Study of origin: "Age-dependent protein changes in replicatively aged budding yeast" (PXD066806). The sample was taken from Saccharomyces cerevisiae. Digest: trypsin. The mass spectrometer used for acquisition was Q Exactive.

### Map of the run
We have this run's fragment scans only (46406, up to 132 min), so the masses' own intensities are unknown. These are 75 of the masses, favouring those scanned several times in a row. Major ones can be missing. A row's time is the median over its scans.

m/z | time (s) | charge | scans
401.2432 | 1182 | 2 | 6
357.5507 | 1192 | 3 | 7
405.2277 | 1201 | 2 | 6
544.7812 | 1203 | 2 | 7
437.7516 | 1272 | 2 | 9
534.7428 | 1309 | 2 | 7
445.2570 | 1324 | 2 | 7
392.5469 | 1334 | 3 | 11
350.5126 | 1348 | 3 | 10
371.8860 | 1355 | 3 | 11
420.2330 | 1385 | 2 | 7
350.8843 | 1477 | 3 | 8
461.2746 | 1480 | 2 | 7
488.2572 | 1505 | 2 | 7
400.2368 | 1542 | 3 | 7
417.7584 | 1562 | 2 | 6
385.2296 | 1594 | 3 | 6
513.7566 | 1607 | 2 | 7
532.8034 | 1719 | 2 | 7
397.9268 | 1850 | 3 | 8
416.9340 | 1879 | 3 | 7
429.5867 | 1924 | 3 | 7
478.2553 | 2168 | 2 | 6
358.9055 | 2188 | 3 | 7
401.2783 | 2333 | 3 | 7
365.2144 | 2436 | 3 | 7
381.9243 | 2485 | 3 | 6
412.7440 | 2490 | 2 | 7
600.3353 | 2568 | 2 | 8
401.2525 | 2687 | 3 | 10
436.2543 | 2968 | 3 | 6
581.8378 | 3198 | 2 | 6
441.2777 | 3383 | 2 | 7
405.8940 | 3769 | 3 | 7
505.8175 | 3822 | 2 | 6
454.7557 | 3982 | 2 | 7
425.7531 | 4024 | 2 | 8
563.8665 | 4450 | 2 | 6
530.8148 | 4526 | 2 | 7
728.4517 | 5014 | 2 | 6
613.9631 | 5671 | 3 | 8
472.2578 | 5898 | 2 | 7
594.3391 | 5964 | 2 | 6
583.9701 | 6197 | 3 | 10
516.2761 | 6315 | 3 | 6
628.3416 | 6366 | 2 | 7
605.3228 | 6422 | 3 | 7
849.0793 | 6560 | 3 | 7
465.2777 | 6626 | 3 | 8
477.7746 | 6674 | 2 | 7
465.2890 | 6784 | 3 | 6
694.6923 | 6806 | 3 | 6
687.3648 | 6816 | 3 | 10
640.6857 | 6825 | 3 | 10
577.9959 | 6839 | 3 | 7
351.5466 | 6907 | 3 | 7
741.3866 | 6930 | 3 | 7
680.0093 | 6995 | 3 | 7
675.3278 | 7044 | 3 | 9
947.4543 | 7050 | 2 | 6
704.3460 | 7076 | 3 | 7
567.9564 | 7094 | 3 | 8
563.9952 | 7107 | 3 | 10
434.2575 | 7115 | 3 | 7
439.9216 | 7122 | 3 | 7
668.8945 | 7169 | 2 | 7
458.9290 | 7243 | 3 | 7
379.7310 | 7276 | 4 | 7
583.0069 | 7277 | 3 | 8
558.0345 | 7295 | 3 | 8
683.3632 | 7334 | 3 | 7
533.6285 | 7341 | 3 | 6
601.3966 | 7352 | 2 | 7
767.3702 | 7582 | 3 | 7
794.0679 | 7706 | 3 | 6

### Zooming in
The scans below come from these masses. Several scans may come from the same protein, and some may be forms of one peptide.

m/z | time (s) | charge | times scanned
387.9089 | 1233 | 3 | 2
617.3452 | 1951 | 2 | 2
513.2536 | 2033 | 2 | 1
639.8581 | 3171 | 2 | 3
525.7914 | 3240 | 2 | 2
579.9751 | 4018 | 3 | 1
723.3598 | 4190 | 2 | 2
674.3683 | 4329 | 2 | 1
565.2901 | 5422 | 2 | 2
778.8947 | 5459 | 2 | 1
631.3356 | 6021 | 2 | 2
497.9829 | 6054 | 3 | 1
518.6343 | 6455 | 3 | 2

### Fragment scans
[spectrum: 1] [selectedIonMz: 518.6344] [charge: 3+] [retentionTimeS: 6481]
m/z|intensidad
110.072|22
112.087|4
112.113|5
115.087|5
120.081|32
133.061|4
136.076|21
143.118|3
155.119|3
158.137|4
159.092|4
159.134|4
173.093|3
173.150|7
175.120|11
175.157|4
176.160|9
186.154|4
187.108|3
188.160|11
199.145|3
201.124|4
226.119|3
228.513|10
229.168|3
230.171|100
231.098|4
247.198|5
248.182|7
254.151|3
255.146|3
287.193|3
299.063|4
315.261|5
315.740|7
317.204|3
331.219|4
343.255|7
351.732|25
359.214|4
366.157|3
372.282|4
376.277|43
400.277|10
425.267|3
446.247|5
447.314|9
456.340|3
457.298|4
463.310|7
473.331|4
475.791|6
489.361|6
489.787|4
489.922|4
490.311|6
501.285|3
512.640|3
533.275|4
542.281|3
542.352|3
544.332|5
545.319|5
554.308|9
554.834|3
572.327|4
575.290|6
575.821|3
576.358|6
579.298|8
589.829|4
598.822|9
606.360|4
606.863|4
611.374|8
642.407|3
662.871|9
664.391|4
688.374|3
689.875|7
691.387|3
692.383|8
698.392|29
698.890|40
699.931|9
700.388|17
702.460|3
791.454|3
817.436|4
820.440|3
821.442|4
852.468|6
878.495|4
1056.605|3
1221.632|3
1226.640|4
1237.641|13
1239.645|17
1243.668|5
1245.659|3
Candidates:
- (tmt)-K(tmt)DFEEAK(tmt): 85%
Source protein: Glyoxalase I (GLO1, P50107)
Assignments: 230.171 cleaved tag; 376.277 y1; 120.081 Imm-F; 351.732 b2^2; 447.314 y2; 554.308 b5^2; 852.468 y5; 576.358 y3; 489.787 b4^2; 589.829 b6^2; 425.267 b3^2; 512.640 prec-H2O^3; 688.374 y4-NH3; 702.460 b2

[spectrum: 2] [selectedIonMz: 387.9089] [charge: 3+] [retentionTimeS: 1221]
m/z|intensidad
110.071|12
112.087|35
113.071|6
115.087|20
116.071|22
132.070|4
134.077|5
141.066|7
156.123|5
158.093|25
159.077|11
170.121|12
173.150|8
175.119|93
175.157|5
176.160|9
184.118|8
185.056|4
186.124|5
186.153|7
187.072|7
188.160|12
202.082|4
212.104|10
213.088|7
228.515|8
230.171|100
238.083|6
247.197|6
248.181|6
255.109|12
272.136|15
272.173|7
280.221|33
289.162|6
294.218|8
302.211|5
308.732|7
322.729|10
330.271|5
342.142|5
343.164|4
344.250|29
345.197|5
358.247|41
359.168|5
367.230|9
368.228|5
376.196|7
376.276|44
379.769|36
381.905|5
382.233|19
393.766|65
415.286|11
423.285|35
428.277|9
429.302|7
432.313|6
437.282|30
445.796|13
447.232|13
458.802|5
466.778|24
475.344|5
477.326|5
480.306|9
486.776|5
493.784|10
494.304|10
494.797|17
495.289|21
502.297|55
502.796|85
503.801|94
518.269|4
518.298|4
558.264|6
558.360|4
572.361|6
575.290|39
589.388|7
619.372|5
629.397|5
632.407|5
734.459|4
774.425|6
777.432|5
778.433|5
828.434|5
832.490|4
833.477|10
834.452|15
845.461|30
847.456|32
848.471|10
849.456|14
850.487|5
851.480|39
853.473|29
Candidates:
- (tmt)-K(tmt)GAASNR: 99%
Source protein: Large ribosomal subunit protein eL36A (RPL36A, P05745) (or a close relative)
Assignments: 230.171 cleaved tag; 175.119 y1; 393.766 b4^2; 358.247 b3^2; 575.290 y6; 112.087 Imm-R-NH3; 437.282 b5^2; 158.093 y1-NH3; 382.233 prec-NH3^3; 272.136 y2-NH3; 447.232 y4; 322.729 b2^2; 494.304 b6^2; 428.277 b5-H2O^2; 294.218 b1^2; 376.196 y3; 289.162 y2; 558.264 y6-NH3; 359.168 y3-NH3; 381.905 prec-H2O^3; 518.269 y5

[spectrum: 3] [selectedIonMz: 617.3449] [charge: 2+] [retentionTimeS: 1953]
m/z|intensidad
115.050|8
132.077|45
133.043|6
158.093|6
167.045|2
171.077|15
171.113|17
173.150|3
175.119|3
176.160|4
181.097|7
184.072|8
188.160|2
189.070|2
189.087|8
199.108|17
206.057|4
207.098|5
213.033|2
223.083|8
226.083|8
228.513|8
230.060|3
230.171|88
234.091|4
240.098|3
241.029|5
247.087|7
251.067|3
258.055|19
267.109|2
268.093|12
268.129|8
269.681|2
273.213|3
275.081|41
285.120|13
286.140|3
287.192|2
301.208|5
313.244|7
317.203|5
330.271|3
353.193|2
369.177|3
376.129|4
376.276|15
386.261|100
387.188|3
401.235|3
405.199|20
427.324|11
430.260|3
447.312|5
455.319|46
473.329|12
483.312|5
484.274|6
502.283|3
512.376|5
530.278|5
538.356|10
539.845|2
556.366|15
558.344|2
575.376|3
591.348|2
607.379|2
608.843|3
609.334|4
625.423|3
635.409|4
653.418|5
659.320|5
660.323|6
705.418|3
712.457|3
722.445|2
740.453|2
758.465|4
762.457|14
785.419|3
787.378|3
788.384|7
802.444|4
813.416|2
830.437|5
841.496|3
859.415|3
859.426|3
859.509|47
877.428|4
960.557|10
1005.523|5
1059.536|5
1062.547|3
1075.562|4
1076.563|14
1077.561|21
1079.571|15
Candidates:
- (tmt)-GNEEQAK(tmt): 90%
Source protein: NADP-dependent 3-hydroxy acid dehydrogenase (YMR226C, Q05016)
Assignments: 230.171 cleaved tag; 376.276 y1; 530.278 b3; 659.320 b4; 447.312 y2; 787.378 b5; 502.283 a3; 575.376 y3; 401.235 b2; 287.192 b1; 558.344 y3-NH3

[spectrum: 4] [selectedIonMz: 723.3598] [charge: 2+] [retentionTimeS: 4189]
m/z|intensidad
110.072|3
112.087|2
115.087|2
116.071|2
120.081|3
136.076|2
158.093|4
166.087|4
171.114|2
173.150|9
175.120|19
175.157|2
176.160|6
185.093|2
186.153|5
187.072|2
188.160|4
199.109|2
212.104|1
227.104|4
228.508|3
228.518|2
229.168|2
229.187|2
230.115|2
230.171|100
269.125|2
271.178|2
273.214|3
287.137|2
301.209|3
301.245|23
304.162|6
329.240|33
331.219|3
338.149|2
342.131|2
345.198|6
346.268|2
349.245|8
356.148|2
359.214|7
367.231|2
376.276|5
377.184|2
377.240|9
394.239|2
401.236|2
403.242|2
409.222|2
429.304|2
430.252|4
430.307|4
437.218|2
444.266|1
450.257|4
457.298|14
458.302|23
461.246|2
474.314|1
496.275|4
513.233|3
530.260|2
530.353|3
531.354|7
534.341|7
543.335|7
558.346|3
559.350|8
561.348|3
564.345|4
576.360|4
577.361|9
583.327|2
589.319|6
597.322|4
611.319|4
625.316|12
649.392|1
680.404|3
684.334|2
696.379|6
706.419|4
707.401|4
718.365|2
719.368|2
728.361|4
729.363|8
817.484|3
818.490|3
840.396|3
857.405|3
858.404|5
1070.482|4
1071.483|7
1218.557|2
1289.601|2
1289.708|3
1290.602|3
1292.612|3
Candidates:
- (tmt)-FPDEPTPEER: 90%
Source protein: FAD-linked sulfhydryl oxidase ERV2 (ERV2, Q12284)
Assignments: 230.171 cleaved tag; 175.120 y1; 377.240 b1; 349.245 a1; 304.162 y2; 589.319 b3; 158.093 y1-NH3; 728.361 y6; 513.233 y4-NH3; 120.081 Imm-F; 857.405 y7; 718.365 b4; 287.137 y2-NH3; 530.260 y4; 112.087 Imm-R-NH3

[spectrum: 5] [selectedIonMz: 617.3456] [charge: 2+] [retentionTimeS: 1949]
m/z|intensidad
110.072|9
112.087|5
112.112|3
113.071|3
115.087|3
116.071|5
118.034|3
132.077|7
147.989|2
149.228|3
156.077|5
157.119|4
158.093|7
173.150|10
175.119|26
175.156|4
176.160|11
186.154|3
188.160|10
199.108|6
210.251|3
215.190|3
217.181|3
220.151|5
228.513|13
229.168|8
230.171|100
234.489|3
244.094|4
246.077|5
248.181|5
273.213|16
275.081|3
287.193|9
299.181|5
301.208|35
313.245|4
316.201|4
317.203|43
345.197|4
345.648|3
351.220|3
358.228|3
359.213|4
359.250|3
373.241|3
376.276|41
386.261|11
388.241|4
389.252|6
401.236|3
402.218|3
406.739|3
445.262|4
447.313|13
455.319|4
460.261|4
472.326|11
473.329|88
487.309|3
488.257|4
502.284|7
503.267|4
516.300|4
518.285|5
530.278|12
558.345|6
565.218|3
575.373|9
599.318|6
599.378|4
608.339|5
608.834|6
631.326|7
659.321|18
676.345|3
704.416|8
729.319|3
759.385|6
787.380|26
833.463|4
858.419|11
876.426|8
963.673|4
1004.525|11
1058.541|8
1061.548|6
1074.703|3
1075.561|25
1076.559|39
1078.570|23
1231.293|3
The same precursor as scan 3 and at about the same time. The peaks in common include that scan's b1, b2, b3, b4, b5, y1, y2 and y3.
Candidates:
- (tmt)-GNEEQAK(tmt): 98%
Source protein: NADP-dependent 3-hydroxy acid dehydrogenase (YMR226C, Q05016)
Assignments: 230.171 cleaved tag; 376.276 y1; 787.380 b5; 659.321 b4; 447.313 y2; 530.278 b3; 858.419 b6; 287.193 b1; 575.373 y3; 704.416 y4; 502.284 a3; 631.326 a4; 558.345 y3-NH3; 608.834 prec-NH3^2; 759.385 a5; 608.339 prec-H2O^2; 833.463 y5; 401.236 b2; 373.241 a2; 359.250 y1-NH3

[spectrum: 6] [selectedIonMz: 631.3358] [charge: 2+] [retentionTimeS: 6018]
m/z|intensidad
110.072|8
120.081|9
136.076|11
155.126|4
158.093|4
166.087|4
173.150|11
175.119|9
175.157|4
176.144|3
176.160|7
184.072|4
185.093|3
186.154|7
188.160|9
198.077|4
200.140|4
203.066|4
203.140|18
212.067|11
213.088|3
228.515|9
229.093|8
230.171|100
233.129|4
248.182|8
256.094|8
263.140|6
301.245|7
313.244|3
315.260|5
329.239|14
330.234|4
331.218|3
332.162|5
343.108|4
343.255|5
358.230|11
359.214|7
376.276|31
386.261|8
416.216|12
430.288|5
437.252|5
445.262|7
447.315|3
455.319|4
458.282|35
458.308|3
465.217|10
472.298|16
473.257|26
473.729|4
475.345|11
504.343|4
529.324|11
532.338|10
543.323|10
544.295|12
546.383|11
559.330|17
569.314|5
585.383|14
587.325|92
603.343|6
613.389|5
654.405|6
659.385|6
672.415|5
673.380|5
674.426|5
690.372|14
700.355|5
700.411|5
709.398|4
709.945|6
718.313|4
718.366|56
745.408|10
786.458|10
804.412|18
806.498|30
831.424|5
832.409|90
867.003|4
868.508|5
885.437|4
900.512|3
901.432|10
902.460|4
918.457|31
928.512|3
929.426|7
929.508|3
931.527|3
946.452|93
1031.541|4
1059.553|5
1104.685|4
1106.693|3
Candidates:
- (tmt)-VEEMNNIIA: 99%
Source protein: Large ribosomal subunit protein eL36A (RPL36A, P05745) (or a close relative)
Assignments: 230.171 cleaved tag; 946.452 b6; 587.325 b3; 832.409 b5; 718.366 b4; 458.282 b2; 918.457 a6; 804.412 a5; 203.140 y2; 559.330 a3; 329.239 b1; 690.372 a4; 301.245 a1; 929.426 b6-NH3; 700.355 b4-H2O; 430.288 a2; 569.314 b3-H2O

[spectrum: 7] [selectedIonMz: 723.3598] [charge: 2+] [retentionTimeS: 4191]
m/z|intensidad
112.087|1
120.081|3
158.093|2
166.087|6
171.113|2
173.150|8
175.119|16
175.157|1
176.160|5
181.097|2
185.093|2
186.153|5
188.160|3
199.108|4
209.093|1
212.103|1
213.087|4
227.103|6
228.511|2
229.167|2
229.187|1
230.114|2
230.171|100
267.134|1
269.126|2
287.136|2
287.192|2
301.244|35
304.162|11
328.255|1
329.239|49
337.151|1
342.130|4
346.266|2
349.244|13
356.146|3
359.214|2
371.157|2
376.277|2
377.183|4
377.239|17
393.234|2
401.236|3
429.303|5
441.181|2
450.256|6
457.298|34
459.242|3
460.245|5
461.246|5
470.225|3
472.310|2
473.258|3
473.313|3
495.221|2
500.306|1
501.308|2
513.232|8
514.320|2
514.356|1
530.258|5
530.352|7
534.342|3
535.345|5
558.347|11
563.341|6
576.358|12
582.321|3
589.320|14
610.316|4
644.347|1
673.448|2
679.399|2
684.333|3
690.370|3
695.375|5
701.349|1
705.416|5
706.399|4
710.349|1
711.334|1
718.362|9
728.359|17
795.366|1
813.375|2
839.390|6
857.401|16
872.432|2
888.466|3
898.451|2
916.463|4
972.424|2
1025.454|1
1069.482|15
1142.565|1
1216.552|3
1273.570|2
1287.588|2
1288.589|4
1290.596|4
Same precursor as scan 4 and at about the same time. Recurring here: that scan's b1, b3, b4, y1, y2, y4, y6 and y7.
Candidates:
- (tmt)-FPDEPTPEER: 99%
Source protein: FAD-linked sulfhydryl oxidase ERV2 (ERV2, Q12284)
Assignments: 230.171 cleaved tag; 377.239 b1; 728.359 y6; 857.401 y7; 175.119 y1; 1069.482 y9; 589.320 b3; 349.244 a1; 304.162 y2; 718.362 b4; 513.232 y4-NH3; 839.390 y7-H2O; 530.258 y4; 342.130 internal-PDE; 916.463 b6; 356.146 internal-PEE; 120.081 Imm-F; 888.466 a6; 690.370 a4; 158.093 y1-NH3; 287.136 y2-NH3; 972.424 y8; 898.451 b6-H2O; 112.087 Imm-R-NH3; 711.334 y6-NH3; 710.349 y6-H2O; 1142.565 b8

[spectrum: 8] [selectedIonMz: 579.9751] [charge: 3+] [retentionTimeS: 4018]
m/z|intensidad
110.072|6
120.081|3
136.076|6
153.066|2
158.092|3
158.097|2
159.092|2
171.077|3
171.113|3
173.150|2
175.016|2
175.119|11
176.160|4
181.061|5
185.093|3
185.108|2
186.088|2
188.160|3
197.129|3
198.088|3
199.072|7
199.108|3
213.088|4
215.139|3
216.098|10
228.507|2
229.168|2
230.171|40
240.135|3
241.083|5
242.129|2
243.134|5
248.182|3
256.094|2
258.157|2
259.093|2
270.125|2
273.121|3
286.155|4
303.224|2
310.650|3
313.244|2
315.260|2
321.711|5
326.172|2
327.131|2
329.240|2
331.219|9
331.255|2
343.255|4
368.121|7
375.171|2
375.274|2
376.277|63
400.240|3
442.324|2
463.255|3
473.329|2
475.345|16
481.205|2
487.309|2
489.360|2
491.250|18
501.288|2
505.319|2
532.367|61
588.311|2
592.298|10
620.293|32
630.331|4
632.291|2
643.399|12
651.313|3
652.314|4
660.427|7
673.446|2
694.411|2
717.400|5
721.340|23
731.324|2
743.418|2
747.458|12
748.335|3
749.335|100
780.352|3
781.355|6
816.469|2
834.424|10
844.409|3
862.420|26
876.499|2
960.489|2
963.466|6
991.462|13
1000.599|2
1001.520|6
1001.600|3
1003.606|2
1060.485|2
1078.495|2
Candidates:
- (tmt)-TC(cam)EELESQGVK(tmt): 99%
Source protein: Glyoxalase I (GLO1, P50107)
Assignments: 749.335 b4; 376.277 y1; 532.367 y3; 230.171 cleaved tag; 620.293 b3; 862.420 b5; 721.340 a4; 491.250 b2; 475.345 y2; 991.462 b6; 747.458 y5; 643.399 y4-NH3; 592.298 a3; 216.098 internal-SQ; 834.424 a5; 331.219 b1; 660.427 y4; 963.466 a6; 243.134 internal-EL; 241.083 internal-EE-H2O; 273.121 internal-SQG; 463.255 a2; 198.088 internal-SQ-H2O; 158.092 internal-QG-CO; 844.409 b5-H2O; 215.139 internal-EL-CO; 1078.495 b7; 731.324 b4-H2O; 1060.485 b7-H2O; 876.499 y6; 303.224 a1; 186.088 internal-QG; 259.093 internal-EE

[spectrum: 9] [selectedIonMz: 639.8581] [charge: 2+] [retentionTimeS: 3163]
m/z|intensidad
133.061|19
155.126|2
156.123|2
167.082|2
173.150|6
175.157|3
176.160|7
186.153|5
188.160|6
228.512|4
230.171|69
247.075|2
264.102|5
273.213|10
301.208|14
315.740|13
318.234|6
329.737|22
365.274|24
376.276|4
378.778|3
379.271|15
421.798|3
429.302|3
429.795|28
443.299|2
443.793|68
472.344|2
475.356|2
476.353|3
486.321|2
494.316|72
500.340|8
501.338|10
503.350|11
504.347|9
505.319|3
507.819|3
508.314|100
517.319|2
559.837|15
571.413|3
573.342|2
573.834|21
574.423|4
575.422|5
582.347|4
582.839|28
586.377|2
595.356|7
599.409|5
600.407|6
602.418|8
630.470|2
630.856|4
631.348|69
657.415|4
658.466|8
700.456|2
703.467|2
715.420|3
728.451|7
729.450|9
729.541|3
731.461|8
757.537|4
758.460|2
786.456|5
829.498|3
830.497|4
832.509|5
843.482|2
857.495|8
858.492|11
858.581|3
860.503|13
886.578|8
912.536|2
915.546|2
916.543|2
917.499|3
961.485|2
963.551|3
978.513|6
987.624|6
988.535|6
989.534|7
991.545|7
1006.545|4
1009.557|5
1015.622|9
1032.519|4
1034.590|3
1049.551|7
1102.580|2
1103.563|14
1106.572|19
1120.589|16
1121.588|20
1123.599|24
Candidates:
- (tmt)-AK(tmt)VEEMN: 95%
Source protein: Large ribosomal subunit protein eL36A (RPL36A, P05745) (or a close relative)
Assignments: 508.314 b5^2; 230.171 cleaved tag; 631.348 prec-NH3^2; 443.793 b4^2; 573.834 b6^2; 133.061 y1; 301.208 b1; 273.213 a1; 1015.622 b5; 658.466 b2; 886.578 b4; 987.624 a5; 978.513 y6; 264.102 y2; 630.856 prec-H2O^2; 757.537 b3; 715.420 internal-K(tmt)VEE; 858.581 a4; 729.541 a3; 630.470 a2; 961.485 y6-NH3; 247.075 y2-NH3; 586.377 internal-K(tmt)VE

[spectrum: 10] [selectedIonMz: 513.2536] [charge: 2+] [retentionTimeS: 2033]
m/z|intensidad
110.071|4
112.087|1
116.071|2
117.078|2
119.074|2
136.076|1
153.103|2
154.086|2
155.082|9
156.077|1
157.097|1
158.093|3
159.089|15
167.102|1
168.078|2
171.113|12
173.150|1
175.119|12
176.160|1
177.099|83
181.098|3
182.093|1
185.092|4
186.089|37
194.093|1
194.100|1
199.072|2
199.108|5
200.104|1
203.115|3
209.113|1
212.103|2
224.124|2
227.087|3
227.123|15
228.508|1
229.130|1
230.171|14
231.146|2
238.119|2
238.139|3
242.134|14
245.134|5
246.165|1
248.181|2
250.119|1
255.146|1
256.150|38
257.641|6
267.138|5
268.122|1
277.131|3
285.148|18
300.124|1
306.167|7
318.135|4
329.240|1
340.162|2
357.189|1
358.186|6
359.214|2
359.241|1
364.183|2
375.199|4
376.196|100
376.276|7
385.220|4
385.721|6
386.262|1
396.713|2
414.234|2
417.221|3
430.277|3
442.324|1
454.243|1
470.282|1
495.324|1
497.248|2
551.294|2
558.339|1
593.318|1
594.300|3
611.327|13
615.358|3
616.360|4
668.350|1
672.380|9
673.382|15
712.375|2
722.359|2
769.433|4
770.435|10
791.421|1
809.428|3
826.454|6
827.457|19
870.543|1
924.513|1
Candidates:
- (ac)-SSPTPPGGQR: 90%
Source protein: Protein transport protein SBH1 (SBH1, P52870)
Assignments: 611.327 y6; 175.119 y1; 306.167 y6^2; 257.641 y5^2; 809.428 y8; 158.093 y1-NH3; 417.221 y4; 594.300 y6-NH3; 712.375 y7; 497.248 y5-NH3; 199.072 b2-H2O; 112.087 Imm-R-NH3; 791.421 y8-H2O

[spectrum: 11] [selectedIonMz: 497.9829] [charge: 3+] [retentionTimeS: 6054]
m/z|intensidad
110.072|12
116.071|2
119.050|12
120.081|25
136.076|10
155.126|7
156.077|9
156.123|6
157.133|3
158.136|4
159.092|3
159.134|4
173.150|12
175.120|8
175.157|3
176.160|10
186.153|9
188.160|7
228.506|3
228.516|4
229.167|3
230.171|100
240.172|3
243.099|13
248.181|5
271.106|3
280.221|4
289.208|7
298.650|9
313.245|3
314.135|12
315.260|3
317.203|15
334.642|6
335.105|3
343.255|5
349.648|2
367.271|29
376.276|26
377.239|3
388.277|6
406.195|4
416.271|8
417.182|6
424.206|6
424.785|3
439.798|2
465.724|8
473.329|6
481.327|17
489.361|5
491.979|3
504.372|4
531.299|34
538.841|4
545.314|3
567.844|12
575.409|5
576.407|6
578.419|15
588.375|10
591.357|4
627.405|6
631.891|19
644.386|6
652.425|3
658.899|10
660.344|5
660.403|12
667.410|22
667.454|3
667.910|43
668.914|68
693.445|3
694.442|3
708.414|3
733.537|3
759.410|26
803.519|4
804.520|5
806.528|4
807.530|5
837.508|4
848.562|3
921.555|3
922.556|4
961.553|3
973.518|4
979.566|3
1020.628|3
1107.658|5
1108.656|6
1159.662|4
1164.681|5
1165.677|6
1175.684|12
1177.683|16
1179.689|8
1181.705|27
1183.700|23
Candidates: no confident match

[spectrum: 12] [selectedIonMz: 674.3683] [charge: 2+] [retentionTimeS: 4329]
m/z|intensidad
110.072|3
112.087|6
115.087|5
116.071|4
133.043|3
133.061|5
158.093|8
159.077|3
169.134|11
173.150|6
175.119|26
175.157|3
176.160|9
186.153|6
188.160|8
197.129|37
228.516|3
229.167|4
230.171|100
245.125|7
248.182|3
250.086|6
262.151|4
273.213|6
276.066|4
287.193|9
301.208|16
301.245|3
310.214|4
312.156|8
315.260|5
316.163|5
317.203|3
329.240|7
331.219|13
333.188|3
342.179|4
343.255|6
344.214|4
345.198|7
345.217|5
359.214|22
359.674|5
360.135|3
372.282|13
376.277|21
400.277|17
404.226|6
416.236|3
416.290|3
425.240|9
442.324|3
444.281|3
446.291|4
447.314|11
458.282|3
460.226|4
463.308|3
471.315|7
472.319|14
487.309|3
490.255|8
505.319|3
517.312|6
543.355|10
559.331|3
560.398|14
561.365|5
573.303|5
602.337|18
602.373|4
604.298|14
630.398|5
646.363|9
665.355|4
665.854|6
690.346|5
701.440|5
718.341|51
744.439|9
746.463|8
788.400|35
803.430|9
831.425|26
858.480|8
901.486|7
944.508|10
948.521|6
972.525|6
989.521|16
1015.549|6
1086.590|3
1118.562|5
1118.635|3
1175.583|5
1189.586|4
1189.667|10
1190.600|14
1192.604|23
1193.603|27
Candidates:
- (tmt)-EMNNIIAASR: 99%
Source protein: Large ribosomal subunit protein eL36A (RPL36A, P05745) (or a close relative)
Assignments: 230.171 cleaved tag; 718.341 b4; 831.425 b5; 175.119 y1; 359.214 b1; 989.521 y9; 604.298 b3; 331.219 a1; 944.508 b6; 803.430 a5; 744.439 y7; 490.255 b2; 858.480 y8; 158.093 y1-NH3; 245.125 y2-NH3; 1015.549 b7; 665.854 prec-NH3^2; 404.226 y4; 517.312 y5; 112.087 Imm-R-NH3; 690.346 a4; 316.163 y3-NH3; 630.398 y6; 262.151 y2; 342.179 internal-NNI; 360.135 internal-MNN; 333.188 y3; 1086.590 b8

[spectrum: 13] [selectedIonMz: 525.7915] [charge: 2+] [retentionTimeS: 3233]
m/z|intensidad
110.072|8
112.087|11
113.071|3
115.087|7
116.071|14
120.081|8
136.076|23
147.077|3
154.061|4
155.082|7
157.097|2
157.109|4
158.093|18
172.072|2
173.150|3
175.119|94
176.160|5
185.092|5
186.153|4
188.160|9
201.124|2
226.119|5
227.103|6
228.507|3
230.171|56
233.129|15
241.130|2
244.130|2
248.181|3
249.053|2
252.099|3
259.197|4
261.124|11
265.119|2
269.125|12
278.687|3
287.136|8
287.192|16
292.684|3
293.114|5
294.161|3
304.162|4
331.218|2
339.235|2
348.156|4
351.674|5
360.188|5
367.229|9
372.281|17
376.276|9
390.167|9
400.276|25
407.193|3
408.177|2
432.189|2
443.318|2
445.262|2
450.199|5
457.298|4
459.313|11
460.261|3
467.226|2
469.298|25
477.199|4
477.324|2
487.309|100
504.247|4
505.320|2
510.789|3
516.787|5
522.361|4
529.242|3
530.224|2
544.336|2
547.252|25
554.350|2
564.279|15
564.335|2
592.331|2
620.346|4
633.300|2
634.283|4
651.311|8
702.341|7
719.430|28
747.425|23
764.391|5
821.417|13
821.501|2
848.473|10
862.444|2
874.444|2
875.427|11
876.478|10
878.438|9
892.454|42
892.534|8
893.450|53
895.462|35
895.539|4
Candidates:
- (tmt)-GLSPYER: 99%
Source protein: Large ribosomal subunit protein eL36A (RPL36A, P05745) (or a close relative)
Assignments: 487.309 b3; 175.119 y1; 230.171 cleaved tag; 719.430 a5; 400.276 b2; 547.252 y4-NH3; 469.298 b3-H2O; 747.425 b5; 136.076 Imm-Y; 158.093 y1-NH3; 372.281 a2; 287.192 b1; 564.279 y4; 233.129 internal-PY-CO; 261.124 internal-PY; 112.087 Imm-R-NH3; 459.313 a3; 390.167 internal-PYE; 651.311 y5; 287.136 y2-NH3; 764.391 y6; 516.787 prec-H2O^2; 450.199 y3-NH3; 293.114 internal-YE; 185.092 internal-SP; 259.197 a1; 348.156 internal-SPY; 304.162 y2; 634.283 y5-NH3; 157.109 y1-H2O; 477.199 internal-SPYE; 201.124 internal-LS; 157.097 internal-SP-CO; 467.226 y3; 265.119 internal-YE-CO; 633.300 y5-H2O

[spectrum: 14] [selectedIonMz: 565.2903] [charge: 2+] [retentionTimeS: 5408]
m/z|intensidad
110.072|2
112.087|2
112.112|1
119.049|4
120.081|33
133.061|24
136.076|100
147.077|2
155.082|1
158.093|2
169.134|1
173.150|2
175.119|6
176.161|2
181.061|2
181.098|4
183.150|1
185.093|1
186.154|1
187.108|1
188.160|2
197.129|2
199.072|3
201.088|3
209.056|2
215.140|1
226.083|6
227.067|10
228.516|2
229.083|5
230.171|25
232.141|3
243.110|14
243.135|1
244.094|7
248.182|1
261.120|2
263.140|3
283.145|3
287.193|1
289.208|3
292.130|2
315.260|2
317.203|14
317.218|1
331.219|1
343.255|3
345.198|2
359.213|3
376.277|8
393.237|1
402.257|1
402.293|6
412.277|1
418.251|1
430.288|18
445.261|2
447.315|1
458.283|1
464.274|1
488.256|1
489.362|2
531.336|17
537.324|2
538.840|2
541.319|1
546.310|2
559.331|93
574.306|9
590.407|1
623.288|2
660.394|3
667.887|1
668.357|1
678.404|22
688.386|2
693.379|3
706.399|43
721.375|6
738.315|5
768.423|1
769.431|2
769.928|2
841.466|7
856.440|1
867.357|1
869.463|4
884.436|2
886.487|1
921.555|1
Candidates:
- (tmt)-SLEFYQN: 98%
Source protein: Glyoxalase I (GLO1, P50107)
Assignments: 136.076 Imm-Y; 559.331 b3; 706.399 b4; 120.081 Imm-F; 230.171 cleaved tag; 133.061 y1; 678.404 a4; 430.288 b2; 531.336 a3; 243.110 y2-H2O; 317.203 b1; 244.094 y2-NH3; 841.466 a5; 402.293 a2; 869.463 b5; 289.208 a1; 261.120 y2; 688.386 b4-H2O; 292.130 internal-YQ; 412.277 b2-H2O; 541.319 b3-H2O; 243.135 internal-LE; 215.140 internal-LE-CO

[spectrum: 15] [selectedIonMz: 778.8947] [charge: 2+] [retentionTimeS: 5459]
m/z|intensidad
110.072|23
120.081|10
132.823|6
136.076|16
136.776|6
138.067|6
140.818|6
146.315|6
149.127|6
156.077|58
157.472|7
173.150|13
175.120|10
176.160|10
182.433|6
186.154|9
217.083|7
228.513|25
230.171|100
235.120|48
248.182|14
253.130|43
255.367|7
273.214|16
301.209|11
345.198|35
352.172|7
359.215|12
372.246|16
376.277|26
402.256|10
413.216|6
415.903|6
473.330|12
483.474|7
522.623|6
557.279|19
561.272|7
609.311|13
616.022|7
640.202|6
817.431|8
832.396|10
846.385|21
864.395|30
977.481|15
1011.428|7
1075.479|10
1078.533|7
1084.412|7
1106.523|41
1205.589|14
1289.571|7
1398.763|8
Candidates:
- (tmt)-DPDGYSIEVVPH: 99%
Source protein: Glyoxalase I (GLO1, P50107)
Assignments: 230.171 cleaved tag; 156.077 y1; 235.120 y2-H2O; 253.130 y2; 1106.523 b8; 345.198 b1; 864.395 b6; 110.072 Imm-H; 846.385 b6-H2O; 557.279 b3; 136.076 Imm-Y; 977.481 b7; 1205.589 b9; 1078.533 a8; 138.067 y1-H2O

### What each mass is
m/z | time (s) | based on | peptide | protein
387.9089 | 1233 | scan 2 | (tmt)-K(tmt)GAASNR | RPL36A (or a close relative)
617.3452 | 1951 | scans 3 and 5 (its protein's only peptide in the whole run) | (tmt)-GNEEQAK(tmt) | YMR226C (rests on one peptide)
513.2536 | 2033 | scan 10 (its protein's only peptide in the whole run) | (ac)-SSPTPPGGQR | SBH1 (rests on one peptide)
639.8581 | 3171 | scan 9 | (tmt)-AK(tmt)VEEMN | RPL36A (or a close relative)
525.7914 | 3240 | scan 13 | (tmt)-GLSPYER | RPL36A (or a close relative)
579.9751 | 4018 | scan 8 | (tmt)-TC(cam)EELESQGVK(tmt) | GLO1
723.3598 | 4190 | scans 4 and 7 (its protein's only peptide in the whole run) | (tmt)-FPDEPTPEER | ERV2 (rests on one peptide)
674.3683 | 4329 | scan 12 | (tmt)-EMNNIIAASR | RPL36A (or a close relative)
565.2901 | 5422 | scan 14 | (tmt)-SLEFYQN | GLO1
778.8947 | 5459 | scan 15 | (tmt)-DPDGYSIEVVPH | GLO1
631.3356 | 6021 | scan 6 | (tmt)-VEEMNNIIA | RPL36A (or a close relative)
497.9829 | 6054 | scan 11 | not assigned | -
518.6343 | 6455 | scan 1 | (tmt)-K(tmt)DFEEAK(tmt) | GLO1

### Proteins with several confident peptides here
- Scans 1, 8, 14 and 15: 4 peptides of Glyoxalase I (GLO1, P50107). These scans cover residues 52-58, 128-138, 196-202 and 311-322 of its 326 residues.
- Scans 2, 6, 9, 12 and 13: 5 peptides of Large ribosomal subunit protein eL36A (RPL36A, P05745). These scans cover residues 30-36, 49-55 and 85-98 of its 100 residues. Each could also come from a close relative.